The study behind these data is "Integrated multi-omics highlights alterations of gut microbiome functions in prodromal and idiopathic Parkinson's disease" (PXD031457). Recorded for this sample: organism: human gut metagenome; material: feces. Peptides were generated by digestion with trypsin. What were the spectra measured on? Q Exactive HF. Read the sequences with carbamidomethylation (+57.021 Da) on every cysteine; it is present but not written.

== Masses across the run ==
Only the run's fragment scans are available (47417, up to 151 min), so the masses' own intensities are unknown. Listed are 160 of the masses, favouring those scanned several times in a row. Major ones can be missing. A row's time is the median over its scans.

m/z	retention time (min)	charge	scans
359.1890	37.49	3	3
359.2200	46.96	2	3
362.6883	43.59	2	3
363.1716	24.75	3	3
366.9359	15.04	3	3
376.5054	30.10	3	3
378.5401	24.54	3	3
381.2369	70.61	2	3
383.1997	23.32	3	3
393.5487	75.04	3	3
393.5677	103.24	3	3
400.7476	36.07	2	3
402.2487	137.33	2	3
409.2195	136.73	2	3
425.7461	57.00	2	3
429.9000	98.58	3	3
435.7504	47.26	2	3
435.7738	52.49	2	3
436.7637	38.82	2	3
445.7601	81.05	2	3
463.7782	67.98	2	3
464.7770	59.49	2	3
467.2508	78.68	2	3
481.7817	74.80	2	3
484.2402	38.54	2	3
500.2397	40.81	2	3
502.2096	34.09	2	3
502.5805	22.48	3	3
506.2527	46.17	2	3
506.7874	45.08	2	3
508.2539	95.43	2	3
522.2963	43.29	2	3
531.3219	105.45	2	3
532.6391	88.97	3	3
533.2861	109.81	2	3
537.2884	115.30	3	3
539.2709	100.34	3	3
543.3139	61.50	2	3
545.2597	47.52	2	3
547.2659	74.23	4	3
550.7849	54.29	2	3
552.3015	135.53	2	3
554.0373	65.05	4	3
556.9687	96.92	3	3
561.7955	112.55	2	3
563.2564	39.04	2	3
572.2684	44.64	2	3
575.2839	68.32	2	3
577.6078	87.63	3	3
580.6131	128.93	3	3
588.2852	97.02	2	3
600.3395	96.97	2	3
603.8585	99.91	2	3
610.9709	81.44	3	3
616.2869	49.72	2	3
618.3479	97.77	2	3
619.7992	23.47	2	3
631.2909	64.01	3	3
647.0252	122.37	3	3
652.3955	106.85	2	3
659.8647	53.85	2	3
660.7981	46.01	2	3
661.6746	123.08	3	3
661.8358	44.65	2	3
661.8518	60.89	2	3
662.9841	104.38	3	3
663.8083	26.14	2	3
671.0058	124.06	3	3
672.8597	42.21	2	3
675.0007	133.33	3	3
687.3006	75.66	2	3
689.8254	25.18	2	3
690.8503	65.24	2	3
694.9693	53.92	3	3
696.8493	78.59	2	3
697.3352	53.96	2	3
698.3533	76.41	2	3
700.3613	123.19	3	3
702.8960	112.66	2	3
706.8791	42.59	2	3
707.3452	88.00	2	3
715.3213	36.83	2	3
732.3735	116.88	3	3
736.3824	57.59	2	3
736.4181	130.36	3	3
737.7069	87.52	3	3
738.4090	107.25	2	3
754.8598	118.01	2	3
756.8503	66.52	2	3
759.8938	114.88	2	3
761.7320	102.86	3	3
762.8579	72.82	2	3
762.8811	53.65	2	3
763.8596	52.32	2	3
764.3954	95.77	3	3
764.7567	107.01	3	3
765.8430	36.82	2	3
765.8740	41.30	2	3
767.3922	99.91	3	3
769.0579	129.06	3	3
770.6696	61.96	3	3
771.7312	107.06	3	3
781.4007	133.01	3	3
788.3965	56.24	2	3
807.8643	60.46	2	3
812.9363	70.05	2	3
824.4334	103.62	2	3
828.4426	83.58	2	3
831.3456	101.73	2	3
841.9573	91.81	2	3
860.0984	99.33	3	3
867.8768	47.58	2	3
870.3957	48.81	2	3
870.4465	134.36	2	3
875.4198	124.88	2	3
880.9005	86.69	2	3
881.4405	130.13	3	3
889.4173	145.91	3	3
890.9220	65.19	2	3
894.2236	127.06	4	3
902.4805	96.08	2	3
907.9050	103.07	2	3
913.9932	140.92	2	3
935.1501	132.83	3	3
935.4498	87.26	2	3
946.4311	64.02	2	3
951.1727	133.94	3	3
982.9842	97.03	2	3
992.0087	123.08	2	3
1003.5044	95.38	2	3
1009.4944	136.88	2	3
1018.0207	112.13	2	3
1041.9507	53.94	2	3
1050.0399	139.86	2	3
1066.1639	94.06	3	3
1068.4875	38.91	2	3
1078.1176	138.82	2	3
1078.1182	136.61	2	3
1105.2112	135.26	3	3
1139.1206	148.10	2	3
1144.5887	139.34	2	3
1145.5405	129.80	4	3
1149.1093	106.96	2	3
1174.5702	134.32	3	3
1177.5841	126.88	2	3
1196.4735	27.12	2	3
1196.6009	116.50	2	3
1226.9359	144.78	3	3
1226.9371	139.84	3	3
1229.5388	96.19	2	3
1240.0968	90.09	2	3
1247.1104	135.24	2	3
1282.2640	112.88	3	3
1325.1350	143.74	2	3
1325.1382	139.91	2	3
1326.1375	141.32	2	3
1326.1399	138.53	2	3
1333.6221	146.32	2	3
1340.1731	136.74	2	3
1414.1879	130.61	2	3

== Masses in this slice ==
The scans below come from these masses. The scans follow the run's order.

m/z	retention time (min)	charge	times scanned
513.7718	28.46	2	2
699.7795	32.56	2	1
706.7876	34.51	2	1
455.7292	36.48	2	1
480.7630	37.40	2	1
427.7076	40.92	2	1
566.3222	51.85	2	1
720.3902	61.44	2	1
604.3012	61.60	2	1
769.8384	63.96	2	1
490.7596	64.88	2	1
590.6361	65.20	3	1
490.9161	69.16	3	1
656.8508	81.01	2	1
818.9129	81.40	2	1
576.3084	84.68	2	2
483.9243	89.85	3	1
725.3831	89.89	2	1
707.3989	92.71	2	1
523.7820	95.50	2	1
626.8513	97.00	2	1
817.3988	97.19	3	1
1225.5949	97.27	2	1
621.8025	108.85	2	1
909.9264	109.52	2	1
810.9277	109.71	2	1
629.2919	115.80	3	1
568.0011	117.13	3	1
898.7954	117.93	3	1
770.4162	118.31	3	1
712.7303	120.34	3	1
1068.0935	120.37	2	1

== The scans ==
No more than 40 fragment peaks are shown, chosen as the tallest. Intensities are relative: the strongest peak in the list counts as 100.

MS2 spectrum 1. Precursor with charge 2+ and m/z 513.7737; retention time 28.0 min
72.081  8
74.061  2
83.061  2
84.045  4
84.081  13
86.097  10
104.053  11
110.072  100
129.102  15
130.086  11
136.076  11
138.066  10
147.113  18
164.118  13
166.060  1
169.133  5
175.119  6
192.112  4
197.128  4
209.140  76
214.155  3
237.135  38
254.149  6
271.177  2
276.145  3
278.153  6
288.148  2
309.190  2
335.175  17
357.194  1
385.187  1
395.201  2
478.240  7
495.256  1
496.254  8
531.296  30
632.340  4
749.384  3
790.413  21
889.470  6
Ranking:
1. HVSATPVGMK - very high
What each peak is: immonium V (72.081), immonium T (74.061), immonium K-NH3 (84.081), immonium M (104.053), immonium H (110.072), y1-H2O (129.102), y1-NH3 (130.086), y1 (147.113), internal PV-CO (169.133), internal PV (197.128), a2 (209.140), b2 (237.135), internal PVG (254.149), y2 (278.153), b6-H2O++ (288.148), y3 (335.175), internal PVGM (385.187), b4 (395.201), b5-H2O (478.240), b5 (496.254), y5 (531.296), y6 (632.340), y8 (790.413)

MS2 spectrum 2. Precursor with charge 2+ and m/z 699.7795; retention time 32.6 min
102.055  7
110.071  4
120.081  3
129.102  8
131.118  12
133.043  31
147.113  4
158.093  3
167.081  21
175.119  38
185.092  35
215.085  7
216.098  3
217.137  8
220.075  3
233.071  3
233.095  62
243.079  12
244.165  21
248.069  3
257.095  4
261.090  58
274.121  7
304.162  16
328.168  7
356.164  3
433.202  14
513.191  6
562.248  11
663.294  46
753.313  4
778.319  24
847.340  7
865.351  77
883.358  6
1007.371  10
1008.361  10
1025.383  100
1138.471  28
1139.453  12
Ranking:
1. EMICSDTEEER - very high
What each peak is: a1 (102.055), immonium C(cam) (133.043), y1-NH3 (158.093), y1 (175.119), internal CS-CO (220.075), a2 (233.095), b2-H2O (243.079), internal CS (248.069), b2 (261.090), internal IC (274.121), y2 (304.162), b3-H2O (356.164), y3 (433.202), y8++ (513.191), y4 (562.248), y5 (663.294), y6 (778.319), y7-H2O (847.340), y7 (865.351), y8-H2O (1007.371), y8-NH3 (1008.361), y8 (1025.383), y9 (1138.471)

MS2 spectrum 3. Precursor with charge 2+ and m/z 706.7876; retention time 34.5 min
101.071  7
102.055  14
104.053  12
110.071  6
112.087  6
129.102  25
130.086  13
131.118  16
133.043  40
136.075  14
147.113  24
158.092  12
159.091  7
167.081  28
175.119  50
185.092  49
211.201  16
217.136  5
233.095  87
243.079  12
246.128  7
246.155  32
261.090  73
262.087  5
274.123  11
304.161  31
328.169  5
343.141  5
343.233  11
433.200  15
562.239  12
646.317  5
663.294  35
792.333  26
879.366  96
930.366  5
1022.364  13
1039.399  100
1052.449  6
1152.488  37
Ranking: unassigned

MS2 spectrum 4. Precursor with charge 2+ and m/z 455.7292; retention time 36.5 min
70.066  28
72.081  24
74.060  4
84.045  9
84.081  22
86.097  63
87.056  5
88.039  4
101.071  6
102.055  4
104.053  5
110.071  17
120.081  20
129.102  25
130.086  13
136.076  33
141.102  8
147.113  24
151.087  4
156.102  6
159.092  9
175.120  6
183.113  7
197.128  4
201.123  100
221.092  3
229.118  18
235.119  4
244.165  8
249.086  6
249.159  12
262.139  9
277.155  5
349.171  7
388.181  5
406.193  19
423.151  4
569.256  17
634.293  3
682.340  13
Ranking:
1. DILYGSDK - very high
What each peak is: immonium K-NH3 (84.081), immonium L/I (86.097), a1 (88.039), y1-H2O (129.102), y1-NH3 (130.086), immonium Y (136.076), y1 (147.113), a2 (201.123), internal YG (221.092), b2 (229.118), internal LY-CO (249.159), y2 (262.139), internal LY (277.155), y3 (349.171), y4-H2O (388.181), y4 (406.193), internal YGSD (423.151), y5 (569.256), y6 (682.340)

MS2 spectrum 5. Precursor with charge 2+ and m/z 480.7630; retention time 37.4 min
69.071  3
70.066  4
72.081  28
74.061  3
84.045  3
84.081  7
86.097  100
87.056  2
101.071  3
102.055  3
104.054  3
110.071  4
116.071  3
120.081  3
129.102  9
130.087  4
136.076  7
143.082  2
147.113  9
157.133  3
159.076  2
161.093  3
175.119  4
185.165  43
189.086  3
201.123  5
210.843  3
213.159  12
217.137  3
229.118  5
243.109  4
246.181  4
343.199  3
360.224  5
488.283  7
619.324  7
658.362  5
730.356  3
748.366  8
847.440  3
Ranking:
1. IVEMGANVK - very high
What each peak is: immonium V (72.081), immonium E-H2O (84.045), immonium K-NH3 (84.081), immonium L/I (86.097), immonium N (87.056), immonium E (102.055), immonium M (104.054), y1-H2O (129.102), y1-NH3 (130.087), y1 (147.113), a2 (185.165), internal VE-CO (201.123), b2 (213.159), internal VE (229.118), internal GAN (243.109), y2 (246.181), y3-NH3 (343.199), y3 (360.224), y5 (488.283), y6 (619.324), y7-H2O (730.356), y7 (748.366), y8 (847.440)

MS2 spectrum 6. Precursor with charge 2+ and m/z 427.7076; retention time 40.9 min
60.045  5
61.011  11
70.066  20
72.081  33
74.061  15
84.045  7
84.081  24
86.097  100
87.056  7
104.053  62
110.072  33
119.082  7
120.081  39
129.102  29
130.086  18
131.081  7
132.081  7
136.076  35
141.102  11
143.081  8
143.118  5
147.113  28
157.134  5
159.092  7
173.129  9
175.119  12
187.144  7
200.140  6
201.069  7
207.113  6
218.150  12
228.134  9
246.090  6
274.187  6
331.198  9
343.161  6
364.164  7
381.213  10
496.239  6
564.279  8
Ranking:
1. MAVGDFSK - very low
2. MNVEFSK - very low
The fragments do not clearly separate these candidates.
What each peak is (first sequence): immonium S (60.045), immonium V (72.081), immonium K-NH3 (84.081), immonium M (104.053), immonium F (120.081), y1-H2O (129.102), y1-NH3 (130.086), y1 (147.113), internal AVG (228.134), internal AVGD (343.161), y3 (381.213), y4 (496.239)

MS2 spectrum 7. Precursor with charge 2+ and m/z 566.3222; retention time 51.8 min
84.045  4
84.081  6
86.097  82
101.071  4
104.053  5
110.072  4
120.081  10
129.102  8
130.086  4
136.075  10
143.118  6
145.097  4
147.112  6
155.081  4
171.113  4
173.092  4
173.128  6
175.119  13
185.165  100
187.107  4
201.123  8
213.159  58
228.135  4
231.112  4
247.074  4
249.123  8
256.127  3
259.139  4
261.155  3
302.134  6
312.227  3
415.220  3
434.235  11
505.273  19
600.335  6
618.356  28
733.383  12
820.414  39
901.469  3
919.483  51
Ranking:
1. VIVSDIAGTTR - very high
What each peak is: immonium L/I (86.097), y1 (175.119), a2 (185.165), internal VS (187.107), b2 (213.159), y2-NH3 (259.139), internal VSD (302.134), b3 (312.227), internal IVSD (415.220), y4 (434.235), y5 (505.273), y6 (618.356), y7 (733.383), y8 (820.414), y9-H2O (901.469), y9 (919.483)

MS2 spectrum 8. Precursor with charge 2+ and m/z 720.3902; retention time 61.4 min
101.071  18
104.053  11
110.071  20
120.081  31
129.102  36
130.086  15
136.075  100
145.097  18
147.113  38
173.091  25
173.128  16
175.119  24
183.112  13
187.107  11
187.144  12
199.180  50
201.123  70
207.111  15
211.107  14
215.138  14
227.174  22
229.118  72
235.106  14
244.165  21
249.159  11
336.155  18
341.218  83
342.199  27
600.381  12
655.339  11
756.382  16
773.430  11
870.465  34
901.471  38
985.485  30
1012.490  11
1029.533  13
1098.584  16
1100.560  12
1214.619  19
Ranking:
1. EVIIDGPEAQAAVK - high
What each peak is: immonium Q (101.071), y1-H2O (129.102), y1-NH3 (130.086), y1 (147.113), a2 (201.123), b2-H2O (211.107), b2 (229.118), b3 (342.199), y9 (870.465), y10 (985.485), y11 (1098.584)

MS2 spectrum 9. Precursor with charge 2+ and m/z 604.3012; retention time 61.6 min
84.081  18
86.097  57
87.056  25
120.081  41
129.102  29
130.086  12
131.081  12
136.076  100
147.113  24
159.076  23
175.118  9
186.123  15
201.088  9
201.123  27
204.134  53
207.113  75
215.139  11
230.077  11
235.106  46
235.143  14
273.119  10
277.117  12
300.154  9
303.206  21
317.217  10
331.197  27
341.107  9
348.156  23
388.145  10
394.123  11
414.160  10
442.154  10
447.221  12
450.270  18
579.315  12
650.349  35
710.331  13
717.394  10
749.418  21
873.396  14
Ranking: no reliable match

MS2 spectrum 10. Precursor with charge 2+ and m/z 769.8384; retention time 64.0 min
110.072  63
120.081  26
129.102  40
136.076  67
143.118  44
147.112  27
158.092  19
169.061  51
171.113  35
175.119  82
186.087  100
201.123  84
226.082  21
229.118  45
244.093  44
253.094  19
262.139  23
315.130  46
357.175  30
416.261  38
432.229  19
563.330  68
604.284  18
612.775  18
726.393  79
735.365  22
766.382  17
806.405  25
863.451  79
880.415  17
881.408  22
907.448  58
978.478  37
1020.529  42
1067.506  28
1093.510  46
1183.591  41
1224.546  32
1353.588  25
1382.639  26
Ranking:
1. GQEMDDHYFGAIR - very high
What each peak is: immonium H (110.072), immonium F (120.081), immonium Y (136.076), a2 (158.092), b2-NH3 (169.061), y1 (175.119), b2 (186.087), internal DH (253.094), b3 (315.130), y4 (416.261), y7++ (432.229), y5 (563.330), y10++ (612.775), y6 (726.393), y7 (863.451), y8 (978.478), y9 (1093.510), y10 (1224.546), y11 (1353.588)

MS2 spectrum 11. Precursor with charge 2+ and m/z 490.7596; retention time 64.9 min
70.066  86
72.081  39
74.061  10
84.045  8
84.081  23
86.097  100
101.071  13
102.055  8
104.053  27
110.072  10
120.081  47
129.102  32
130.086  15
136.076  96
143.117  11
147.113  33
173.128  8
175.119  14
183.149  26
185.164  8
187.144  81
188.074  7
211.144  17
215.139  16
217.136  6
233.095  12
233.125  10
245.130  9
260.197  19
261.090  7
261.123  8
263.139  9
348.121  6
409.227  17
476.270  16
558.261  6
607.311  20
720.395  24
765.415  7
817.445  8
Ranking:
1. YPLMSELK - very high
What each peak is: immonium P (70.066), immonium E-H2O (84.045), immonium K-NH3 (84.081), immonium L/I (86.097), immonium E (102.055), immonium M (104.053), y1-H2O (129.102), y1-NH3 (130.086), immonium Y (136.076), y1 (147.113), internal PL-CO (183.149), internal PL (211.144), internal LM-CO (217.136), a2 (233.125), internal LM (245.130), y2 (260.197), b2 (261.123), internal MSE (348.121), y7++ (409.227), y4 (476.270), internal PLMSE (558.261), y5 (607.311), y6 (720.395), y7 (817.445)

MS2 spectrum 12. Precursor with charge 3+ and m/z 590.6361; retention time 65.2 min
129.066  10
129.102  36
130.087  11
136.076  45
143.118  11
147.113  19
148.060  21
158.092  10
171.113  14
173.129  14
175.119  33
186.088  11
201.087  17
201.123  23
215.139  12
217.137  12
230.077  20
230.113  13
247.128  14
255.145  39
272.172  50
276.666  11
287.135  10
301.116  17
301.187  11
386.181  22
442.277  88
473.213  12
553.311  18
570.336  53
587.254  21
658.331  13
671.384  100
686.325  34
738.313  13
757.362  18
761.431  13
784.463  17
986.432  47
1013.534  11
Ranking:
1. TFHSGGVAGGDITQGLPR - very high
What each peak is: internal AG (129.066), internal VA-CO (143.118), y1-NH3 (158.092), internal VA (171.113), y1 (175.119), internal QG (186.088), internal IT (215.139), internal GGD (230.077), internal TQ (230.113), y2-NH3 (255.145), y2 (272.172), internal TQG (287.135), internal AGGD (301.116), b3 (386.181), y4 (442.277), b4 (473.213), y5-NH3 (553.311), y5 (570.336), b6 (587.254), a7 (658.331), y6 (671.384), b7 (686.325), b8 (757.362), y7 (784.463), b11 (986.432), y10 (1013.534)

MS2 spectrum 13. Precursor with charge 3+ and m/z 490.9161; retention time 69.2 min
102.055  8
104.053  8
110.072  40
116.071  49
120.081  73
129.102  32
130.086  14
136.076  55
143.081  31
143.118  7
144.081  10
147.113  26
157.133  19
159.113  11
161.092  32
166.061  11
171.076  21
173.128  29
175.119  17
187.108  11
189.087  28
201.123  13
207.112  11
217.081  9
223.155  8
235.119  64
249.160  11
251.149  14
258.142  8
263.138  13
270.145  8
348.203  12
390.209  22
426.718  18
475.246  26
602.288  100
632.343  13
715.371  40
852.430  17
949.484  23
Ranking:
1. STVSFPHLPDNTR - very high
What each peak is: immonium H (110.072), immonium F (120.081), internal VS-CO (159.113), a2 (161.092), b2-H2O (171.076), internal TV-CO (173.128), y1 (175.119), internal VS (187.108), b2 (189.087), internal TV (201.123), internal HL-CO (223.155), internal PH (235.119), internal HL (251.149), b3-H2O (270.145), internal PHL (348.203), y3 (390.209), y7++ (426.718), y8++ (475.246), y5 (602.288), y6 (715.371), y7 (852.430), y8 (949.484)

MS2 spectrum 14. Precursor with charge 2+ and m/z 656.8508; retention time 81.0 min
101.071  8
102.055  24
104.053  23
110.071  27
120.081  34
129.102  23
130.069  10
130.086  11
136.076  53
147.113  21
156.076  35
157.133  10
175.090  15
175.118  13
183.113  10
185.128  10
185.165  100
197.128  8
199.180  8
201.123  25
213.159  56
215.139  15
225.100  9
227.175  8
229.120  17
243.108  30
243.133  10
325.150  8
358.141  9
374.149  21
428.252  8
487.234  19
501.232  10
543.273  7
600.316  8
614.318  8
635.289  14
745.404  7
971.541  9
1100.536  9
Ranking:
1. VLADGGSLIIMSH - very high
What each peak is: immonium M (104.053), immonium H (110.071), y1 (156.076), internal LA-CO (157.133), internal SL-H2O (183.113), internal LA (185.128), a2 (185.165), internal LI-CO (199.180), internal SL (201.123), b2 (213.159), y2-H2O (225.100), internal LI (227.175), y2 (243.108), y3 (374.149), y4 (487.234), y5 (600.316), y11 (1100.536)

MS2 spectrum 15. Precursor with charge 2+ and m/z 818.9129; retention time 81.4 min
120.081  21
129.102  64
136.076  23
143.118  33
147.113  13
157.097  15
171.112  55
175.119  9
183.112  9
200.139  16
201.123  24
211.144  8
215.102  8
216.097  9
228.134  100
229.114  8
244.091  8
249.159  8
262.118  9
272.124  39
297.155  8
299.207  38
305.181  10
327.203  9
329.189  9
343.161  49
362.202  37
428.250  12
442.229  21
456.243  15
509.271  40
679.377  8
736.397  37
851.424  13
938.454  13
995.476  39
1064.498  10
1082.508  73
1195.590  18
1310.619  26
Ranking:
1. VAGVDISGSDGGLFGSAK - very high
What each peak is: immonium F (120.081), y1-H2O (129.102), a2 (143.118), y1 (147.113), internal GV (157.097), b2 (171.112), a3 (200.139), y2-NH3 (201.123), internal VD (215.102), internal GSA (216.097), b3 (228.134), internal GVD (272.124), a4 (299.207), y3 (305.181), b4 (327.203), internal AGVD (343.161), y4 (362.202), b5 (442.229), y5 (509.271), y7 (679.377), y8 (736.397), y9 (851.424), y10 (938.454), y11 (995.476), y12-H2O (1064.498), y12 (1082.508), y13 (1195.590), y14 (1310.619)

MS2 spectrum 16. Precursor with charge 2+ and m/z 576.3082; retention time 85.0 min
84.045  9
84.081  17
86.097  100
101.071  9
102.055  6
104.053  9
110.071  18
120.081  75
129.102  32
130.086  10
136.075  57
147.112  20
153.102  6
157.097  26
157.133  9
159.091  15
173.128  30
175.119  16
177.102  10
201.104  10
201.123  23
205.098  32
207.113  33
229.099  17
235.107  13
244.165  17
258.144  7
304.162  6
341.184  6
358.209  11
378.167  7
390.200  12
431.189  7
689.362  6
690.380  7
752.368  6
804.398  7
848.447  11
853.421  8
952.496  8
Ranking: unidentified

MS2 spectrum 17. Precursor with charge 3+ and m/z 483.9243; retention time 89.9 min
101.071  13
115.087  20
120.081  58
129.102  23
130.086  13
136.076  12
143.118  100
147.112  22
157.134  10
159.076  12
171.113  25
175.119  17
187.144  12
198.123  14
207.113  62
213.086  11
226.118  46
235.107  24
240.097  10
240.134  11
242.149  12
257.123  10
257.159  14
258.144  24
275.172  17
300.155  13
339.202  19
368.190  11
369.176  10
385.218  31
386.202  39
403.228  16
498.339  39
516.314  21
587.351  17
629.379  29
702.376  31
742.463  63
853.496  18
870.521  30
Ranking:
1. GLSFETLDAIQQK - very high
What each peak is: immonium Q (101.071), immonium F (120.081), y1-H2O (129.102), y1-NH3 (130.086), a2 (143.118), y1 (147.112), b2 (171.113), internal SF-CO (207.113), internal SF (235.107), b3-H2O (240.134), internal IQ (242.149), internal QQ (257.123), y2-H2O (257.159), b3 (258.144), y2 (275.172), internal LDA (300.155), y3-H2O (385.218), y3-NH3 (386.202), y3 (403.228), y4 (516.314), y5 (587.351), y6 (702.376)

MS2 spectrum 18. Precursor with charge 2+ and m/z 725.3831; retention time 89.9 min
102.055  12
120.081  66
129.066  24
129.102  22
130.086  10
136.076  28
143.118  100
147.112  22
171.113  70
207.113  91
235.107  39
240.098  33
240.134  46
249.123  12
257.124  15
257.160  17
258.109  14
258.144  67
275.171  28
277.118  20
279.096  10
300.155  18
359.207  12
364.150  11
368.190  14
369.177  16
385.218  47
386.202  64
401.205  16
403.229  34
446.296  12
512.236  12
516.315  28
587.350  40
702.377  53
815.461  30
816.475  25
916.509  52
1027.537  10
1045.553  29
Same neutral mass as scan 17, at another charge and at about the same time. Recurring here: scan 17's b2, b3, y1, y2, y3, y4, y5 and y6.
Ranking:
1. GLSFETLDAIQQK - very high
What each peak is: immonium E (102.055), immonium F (120.081), y1-H2O (129.102), y1-NH3 (130.086), a2 (143.118), y1 (147.112), b2 (171.113), internal SF-CO (207.113), internal SF (235.107), b3-H2O (240.134), internal FE-CO (249.123), internal QQ (257.124), y2-H2O (257.160), b3 (258.144), y2 (275.171), internal FE (277.118), internal LDA (300.155), internal SFE (364.150), y3-H2O (385.218), y3-NH3 (386.202), internal TLDA (401.205), y3 (403.229), y4 (516.315), y5 (587.350), y6 (702.377), y7 (815.461), y8 (916.509), y9-H2O (1027.537), y9 (1045.553)

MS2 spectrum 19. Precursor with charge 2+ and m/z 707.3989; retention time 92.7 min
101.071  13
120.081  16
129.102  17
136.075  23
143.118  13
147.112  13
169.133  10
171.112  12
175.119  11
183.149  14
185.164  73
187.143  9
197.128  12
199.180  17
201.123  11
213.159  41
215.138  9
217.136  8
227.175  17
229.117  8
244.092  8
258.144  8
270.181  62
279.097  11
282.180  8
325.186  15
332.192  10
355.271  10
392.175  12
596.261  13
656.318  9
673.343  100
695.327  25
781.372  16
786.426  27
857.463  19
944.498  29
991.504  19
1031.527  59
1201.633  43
Ranking:
1. VIGLSSALPAICGR - very high
What each peak is: internal IG-CO (143.118), internal IG (171.112), y1 (175.119), a2 (185.164), internal LS (201.123), b2 (213.159), internal GLS (258.144), b3 (270.181), internal ALP (282.180), y6-NH3 (656.318), y6 (673.343), y7 (786.426), y8 (857.463), y9 (944.498), y10 (1031.527), y12 (1201.633)

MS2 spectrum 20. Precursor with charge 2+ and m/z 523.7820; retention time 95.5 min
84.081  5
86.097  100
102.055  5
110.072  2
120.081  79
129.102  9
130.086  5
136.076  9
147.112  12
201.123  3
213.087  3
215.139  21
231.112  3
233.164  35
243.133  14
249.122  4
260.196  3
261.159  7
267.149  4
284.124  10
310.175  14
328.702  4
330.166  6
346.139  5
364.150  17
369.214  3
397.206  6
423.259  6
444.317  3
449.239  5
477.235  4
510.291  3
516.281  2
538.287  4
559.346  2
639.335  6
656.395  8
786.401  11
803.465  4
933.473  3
Ranking:
1. LFFTDLYK - very high
What each peak is: immonium K-NH3 (84.081), immonium L/I (86.097), immonium F (120.081), y1-H2O (129.102), y1-NH3 (130.086), immonium Y (136.076), y1 (147.112), internal FT-H2O (231.112), a2 (233.164), internal FT (249.122), b2 (261.159), y2 (310.175), internal TDL (330.166), internal FTD-H2O (346.139), internal FTD (364.150), y3 (423.259), internal FTDL (477.235), y4 (538.287), y5 (639.335), y6 (786.401), y7 (933.473)

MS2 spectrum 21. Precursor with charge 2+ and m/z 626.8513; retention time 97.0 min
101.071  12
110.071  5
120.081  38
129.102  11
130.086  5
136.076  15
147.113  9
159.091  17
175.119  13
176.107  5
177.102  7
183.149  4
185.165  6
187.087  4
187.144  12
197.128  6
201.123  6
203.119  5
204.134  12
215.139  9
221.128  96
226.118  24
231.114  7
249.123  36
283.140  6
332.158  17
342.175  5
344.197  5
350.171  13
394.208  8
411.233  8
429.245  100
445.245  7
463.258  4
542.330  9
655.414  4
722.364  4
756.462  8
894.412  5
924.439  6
Ranking:
1. TFTFTLIPQGK - very high
What each peak is: immonium Q (101.071), immonium F (120.081), y1-H2O (129.102), y1-NH3 (130.086), y1 (147.113), internal TL-CO (187.144), internal TL-H2O (197.128), y2 (204.134), internal TL (215.139), a2 (221.128), internal PQ (226.118), b2-H2O (231.114), b2 (249.123), internal PQG (283.140), b3-H2O (332.158), b3 (350.171), y4-H2O (411.233), y4 (429.245), internal TFTL (463.258), y5 (542.330), y6 (655.414), y7 (756.462)

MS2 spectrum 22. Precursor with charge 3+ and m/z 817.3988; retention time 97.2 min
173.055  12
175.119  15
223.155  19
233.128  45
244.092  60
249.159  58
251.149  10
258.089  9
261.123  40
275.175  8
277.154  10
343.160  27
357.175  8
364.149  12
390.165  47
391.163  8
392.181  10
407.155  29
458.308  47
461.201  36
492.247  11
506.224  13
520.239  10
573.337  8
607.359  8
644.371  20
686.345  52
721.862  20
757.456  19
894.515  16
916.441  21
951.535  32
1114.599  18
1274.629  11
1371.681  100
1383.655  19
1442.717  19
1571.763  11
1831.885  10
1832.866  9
Ranking:
1. YIDGAVPYEAPCYGHLADAVIR - very high
What each peak is: internal DG (173.055), y1 (175.119), internal HL-CO (223.155), internal PY-CO (233.128), internal DGA (244.092), a2 (249.159), internal HL (251.149), internal PC (258.089), internal PY (261.123), b2 (277.154), internal DGAV (343.160), internal IDGA (357.175), internal YEA (364.149), internal PYE (390.165), b3 (392.181), y4 (458.308), internal PYEA (461.201), a5 (492.247), b5 (520.239), y5 (573.337), y6 (644.371), y12++ (686.345), y13++ (721.862), y7 (757.456), y8 (894.515), y16++ (916.441), y9 (951.535), y10 (1114.599), y11 (1274.629), y12 (1371.681), y13 (1442.717), y14 (1571.763), y16 (1831.885)

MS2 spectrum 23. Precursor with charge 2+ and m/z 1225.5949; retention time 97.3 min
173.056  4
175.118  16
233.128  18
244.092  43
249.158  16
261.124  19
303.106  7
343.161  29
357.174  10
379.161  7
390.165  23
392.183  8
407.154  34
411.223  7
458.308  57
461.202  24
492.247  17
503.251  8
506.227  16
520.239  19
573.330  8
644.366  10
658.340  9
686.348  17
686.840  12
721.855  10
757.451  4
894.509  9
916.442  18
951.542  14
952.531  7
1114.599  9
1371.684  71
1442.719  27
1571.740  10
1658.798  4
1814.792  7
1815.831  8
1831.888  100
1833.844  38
The same neutral mass as scan 22, at another charge and at about the same time. Shared peaks include scan 22's y10, y12, y12++, y13, y13++, y14, y16 and y16++.
Ranking:
1. YIDGAVPYEAPCYGHLADAVIR - very high
What each peak is: internal DG (173.056), y1 (175.118), internal PY-CO (233.128), internal DGA (244.092), a2 (249.158), internal PY (261.124), internal DGAV (343.161), internal IDGA (357.174), internal PYE (390.165), b3 (392.183), y4 (458.308), internal PYEA (461.202), a5 (492.247), b5 (520.239), y5 (573.330), y6 (644.366), y12++ (686.348), y13++ (721.855), y7 (757.451), y8 (894.509), y16++ (916.442), y9 (951.542), y10 (1114.599), y12 (1371.684), y13 (1442.719), y14 (1571.740), y16 (1831.888)

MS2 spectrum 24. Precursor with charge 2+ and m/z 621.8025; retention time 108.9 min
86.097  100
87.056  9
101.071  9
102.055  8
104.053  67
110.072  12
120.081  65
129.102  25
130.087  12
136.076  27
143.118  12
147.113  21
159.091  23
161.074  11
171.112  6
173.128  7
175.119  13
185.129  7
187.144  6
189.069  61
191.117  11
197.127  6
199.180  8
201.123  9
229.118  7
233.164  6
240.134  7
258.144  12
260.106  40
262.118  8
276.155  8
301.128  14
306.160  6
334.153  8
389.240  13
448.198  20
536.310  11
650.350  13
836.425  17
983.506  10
Ranking:
1. MGAFWNFIEK - very high
What each peak is: immonium L/I (86.097), immonium N (87.056), immonium E (102.055), immonium M (104.053), immonium F (120.081), y1-H2O (129.102), y1-NH3 (130.087), y1 (147.113), immonium W (159.091), a2 (161.074), b2 (189.069), y2-H2O (258.144), b3 (260.106), internal NF (262.118), y2 (276.155), internal WN (301.128), internal FW-CO (306.160), internal FW (334.153), y3 (389.240), internal FWN (448.198), y4 (536.310), y5 (650.350), y6 (836.425), y7 (983.506)

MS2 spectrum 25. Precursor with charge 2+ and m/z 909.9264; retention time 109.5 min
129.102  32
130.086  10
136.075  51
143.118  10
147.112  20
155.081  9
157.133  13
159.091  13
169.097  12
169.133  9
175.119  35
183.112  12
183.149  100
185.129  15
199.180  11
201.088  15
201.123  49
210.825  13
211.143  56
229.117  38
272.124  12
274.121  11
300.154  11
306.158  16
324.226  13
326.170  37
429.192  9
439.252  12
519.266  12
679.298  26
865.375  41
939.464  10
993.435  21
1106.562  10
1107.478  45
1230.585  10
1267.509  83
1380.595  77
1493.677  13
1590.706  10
Ranking:
1. DLPILCNQWCNVMR - very high
What each peak is: immonium W (159.091), y1 (175.119), internal LP-CO (183.149), a2 (201.123), internal LP (211.143), b2 (229.117), internal LC (274.121), y2 (306.158), internal LPI (324.226), b3 (326.170), b4 (439.252), y4 (519.266), y5 (679.298), y6 (865.375), y7 (993.435), y8 (1107.478), y9 (1267.509), y10 (1380.595), y11 (1493.677)

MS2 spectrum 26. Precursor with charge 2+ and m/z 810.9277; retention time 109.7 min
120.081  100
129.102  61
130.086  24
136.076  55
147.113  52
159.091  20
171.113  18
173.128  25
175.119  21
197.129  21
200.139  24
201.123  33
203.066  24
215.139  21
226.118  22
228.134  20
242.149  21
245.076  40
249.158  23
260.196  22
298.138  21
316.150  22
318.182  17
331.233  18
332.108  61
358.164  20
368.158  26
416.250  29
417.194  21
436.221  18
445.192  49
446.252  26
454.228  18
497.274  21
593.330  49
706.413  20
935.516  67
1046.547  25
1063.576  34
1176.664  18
Ranking:
1. ISDEIQTQIFDALK - very high
What each peak is: immonium F (120.081), y1-H2O (129.102), y1-NH3 (130.086), y1 (147.113), a2 (173.128), b2 (201.123), internal SD (203.066), internal IQ (242.149), internal DE (245.076), y2 (260.196), b3-H2O (298.138), b3 (316.150), y3 (331.233), internal SDE (332.108), b4 (445.192), y5 (593.330), y6 (706.413), y8 (935.516), y9-NH3 (1046.547), y9 (1063.576), y10 (1176.664)

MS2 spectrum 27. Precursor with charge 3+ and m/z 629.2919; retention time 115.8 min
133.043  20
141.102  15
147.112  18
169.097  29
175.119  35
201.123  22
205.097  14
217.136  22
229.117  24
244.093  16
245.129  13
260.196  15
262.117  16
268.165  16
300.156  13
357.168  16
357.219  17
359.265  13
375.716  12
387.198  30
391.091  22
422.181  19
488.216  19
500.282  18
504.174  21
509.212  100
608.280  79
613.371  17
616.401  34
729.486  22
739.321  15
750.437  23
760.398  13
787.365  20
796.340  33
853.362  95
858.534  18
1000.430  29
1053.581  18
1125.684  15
Ranking:
1. DCDLIVEAAFEDMQVK via the M+3 peak - very low
What each peak is: immonium C(cam) (133.043), y1 (147.112), y3-NH3 (357.219), b3 (391.091), b4 (504.174)

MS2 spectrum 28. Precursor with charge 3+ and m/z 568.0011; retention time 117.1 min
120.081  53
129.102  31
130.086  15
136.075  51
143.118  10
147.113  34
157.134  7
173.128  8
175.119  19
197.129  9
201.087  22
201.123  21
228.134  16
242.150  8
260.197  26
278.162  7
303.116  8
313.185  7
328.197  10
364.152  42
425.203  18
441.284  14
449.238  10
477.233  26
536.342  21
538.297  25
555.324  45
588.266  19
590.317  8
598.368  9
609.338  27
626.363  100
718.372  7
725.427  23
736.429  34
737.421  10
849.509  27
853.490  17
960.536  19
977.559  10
Ranking:
1. KGAALNAVQIAEYLIK - very high
What each peak is: b3-H2O++ (120.081), y1-H2O (129.102), y1-NH3 (130.086), immonium Y (136.075), y1 (147.113), internal AE (201.087), internal LN (228.134), internal QI (242.150), y2 (260.197), b6++ (278.162), internal QIA (313.185), b4 (328.197), internal AEY (364.152), b5 (441.284), internal IAEY (477.233), y4 (536.342), b6-NH3 (538.297), b6 (555.324), a7 (598.368), b7-NH3 (609.338), b7 (626.363), b8 (725.427), y6 (736.429), y7 (849.509), b9 (853.490), y8-NH3 (960.536), y8 (977.559)

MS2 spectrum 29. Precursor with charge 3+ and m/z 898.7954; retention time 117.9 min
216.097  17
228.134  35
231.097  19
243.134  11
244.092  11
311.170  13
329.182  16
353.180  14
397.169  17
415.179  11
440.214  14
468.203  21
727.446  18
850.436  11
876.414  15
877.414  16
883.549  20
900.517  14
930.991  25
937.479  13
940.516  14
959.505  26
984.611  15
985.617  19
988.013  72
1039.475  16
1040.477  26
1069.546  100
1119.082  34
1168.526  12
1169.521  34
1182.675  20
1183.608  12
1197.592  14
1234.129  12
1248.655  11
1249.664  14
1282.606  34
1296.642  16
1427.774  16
Ranking:
1. LNTEVYGGPIM[Oxidation]ATWFDRPLTLAGR - moderate
2. LNTEVYGGPIMSTWFDRPLTLAGR - very low
The fragments do not clearly separate these candidates.
What each peak is (first sequence): internal NT (216.097), b2 (228.134), internal TE (231.097), b3-H2O (311.170), b3 (329.182), b4-H2O (440.214), y7 (727.446), y8 (883.549), y16++ (930.991), y17++ (959.505), y18++ (988.013), y19++ (1069.546), y20++ (1119.082), y21++ (1183.608), y22++ (1234.129)

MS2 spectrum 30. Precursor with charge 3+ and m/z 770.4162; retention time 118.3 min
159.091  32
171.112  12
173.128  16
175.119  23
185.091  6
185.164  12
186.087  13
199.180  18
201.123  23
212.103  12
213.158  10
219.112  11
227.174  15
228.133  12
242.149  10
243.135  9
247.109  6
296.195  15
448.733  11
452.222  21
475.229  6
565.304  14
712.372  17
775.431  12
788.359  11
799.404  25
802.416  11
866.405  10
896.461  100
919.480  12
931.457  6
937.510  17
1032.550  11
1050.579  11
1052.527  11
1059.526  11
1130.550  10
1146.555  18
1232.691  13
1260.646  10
Ranking:
1. LSLLNASHTLLSYPSFLGGYR - very high
What each peak is: internal LG (171.112), a2 (173.128), y1 (175.119), internal PS (185.091), internal NA (186.087), internal LL-CO (199.180), b2 (201.123), internal LL (227.174), internal LN (228.133), b3-H2O (296.195), y8++ (448.733), y4 (452.222), y5 (565.304), y6 (712.372), y7 (799.404), y8 (896.461), b9 (937.510), b10 (1050.579), y9 (1059.526), y10 (1146.555), b12-H2O (1232.691)

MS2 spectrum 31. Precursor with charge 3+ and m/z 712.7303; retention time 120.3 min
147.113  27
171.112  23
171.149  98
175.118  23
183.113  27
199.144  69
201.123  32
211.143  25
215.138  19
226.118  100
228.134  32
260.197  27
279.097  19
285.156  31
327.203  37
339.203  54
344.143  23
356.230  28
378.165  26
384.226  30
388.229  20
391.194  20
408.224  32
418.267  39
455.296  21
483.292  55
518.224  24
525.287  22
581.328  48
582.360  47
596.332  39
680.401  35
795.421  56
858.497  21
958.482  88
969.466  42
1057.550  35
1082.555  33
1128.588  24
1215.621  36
Ranking:
1. VVAGVGVPQLSAVYDVYSALK via the M+1 peak - very high
What each peak is: y1 (147.113), internal VA (171.112), a2 (171.149), b2 (199.144), y4-NH3++ (201.123), internal PQ (226.118), internal VAG (228.134), y2 (260.197), internal YD (279.097), internal AGVG (285.156), b4 (327.203), internal PQL (339.203), internal VYD (378.165), y4 (418.267), a6 (455.296), b6 (483.292), y5 (581.328), b7 (582.360), y6 (680.401), y7 (795.421), y8 (958.482), y9 (1057.550), y10 (1128.588), y11 (1215.621)

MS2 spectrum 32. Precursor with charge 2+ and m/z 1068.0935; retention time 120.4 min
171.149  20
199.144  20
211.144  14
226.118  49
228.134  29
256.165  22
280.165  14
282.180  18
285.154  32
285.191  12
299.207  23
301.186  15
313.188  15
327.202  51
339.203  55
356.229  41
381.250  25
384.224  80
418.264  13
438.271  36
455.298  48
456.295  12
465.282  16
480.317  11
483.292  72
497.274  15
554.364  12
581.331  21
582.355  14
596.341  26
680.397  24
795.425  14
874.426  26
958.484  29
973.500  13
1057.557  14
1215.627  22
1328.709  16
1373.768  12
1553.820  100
Ranking:
1. VVAGVGVPQLSAVYDVYSALK - very high
What each peak is: a2 (171.149), b2 (199.144), internal PQ (226.118), internal VAG (228.134), internal VGV (256.165), internal AGVG (285.154), a4 (299.207), internal GVGV (313.188), b4 (327.202), internal PQL (339.203), y4 (418.264), internal VPQL (438.271), a6 (455.298), b6-H2O (465.282), b6 (483.292), internal PQLSA (497.274), a7 (554.364), y5 (581.331), b7 (582.355), internal PQLSAV (596.341), y6 (680.397), y7 (795.425), y8 (958.484), y9 (1057.557), y11 (1215.627), y12 (1328.709), y14 (1553.820)

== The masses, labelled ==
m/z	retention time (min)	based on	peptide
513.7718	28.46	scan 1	HVSATPVGMK
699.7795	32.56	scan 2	EMICSDTEEER
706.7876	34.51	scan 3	no label
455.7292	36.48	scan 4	DILYGSDK
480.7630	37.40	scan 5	IVEMGANVK
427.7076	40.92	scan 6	MAVGDFSK (only a guess)
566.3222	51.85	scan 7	VIVSDIAGTTR
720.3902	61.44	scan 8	EVIIDGPEAQAAVK
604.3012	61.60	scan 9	no label
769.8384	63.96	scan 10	GQEMDDHYFGAIR
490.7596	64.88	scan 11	YPLMSELK
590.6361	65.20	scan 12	TFHSGGVAGGDITQGLPR
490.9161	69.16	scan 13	STVSFPHLPDNTR
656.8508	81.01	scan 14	VLADGGSLIIMSH
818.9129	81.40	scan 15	VAGVDISGSDGGLFGSAK
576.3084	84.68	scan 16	no label
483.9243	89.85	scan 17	GLSFETLDAIQQK
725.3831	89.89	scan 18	GLSFETLDAIQQK
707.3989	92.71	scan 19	VIGLSSALPAICGR
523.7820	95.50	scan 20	LFFTDLYK
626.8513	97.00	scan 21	TFTFTLIPQGK
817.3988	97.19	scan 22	YIDGAVPYEAPCYGHLADAVIR
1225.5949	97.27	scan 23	YIDGAVPYEAPCYGHLADAVIR
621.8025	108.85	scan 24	MGAFWNFIEK
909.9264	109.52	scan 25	DLPILCNQWCNVMR
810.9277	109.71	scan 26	ISDEIQTQIFDALK
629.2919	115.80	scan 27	DCDLIVEAAFEDMQVK via the M+3 peak (only a guess)
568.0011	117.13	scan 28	KGAALNAVQIAEYLIK
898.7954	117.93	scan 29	LNTEVYGGPIM[Oxidation]ATWFDRPLTLAGR (uncertain)
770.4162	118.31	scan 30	LSLLNASHTLLSYPSFLGGYR
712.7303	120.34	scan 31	VVAGVGVPQLSAVYDVYSALK via the M+1 peak
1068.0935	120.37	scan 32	VVAGVGVPQLSAVYDVYSALK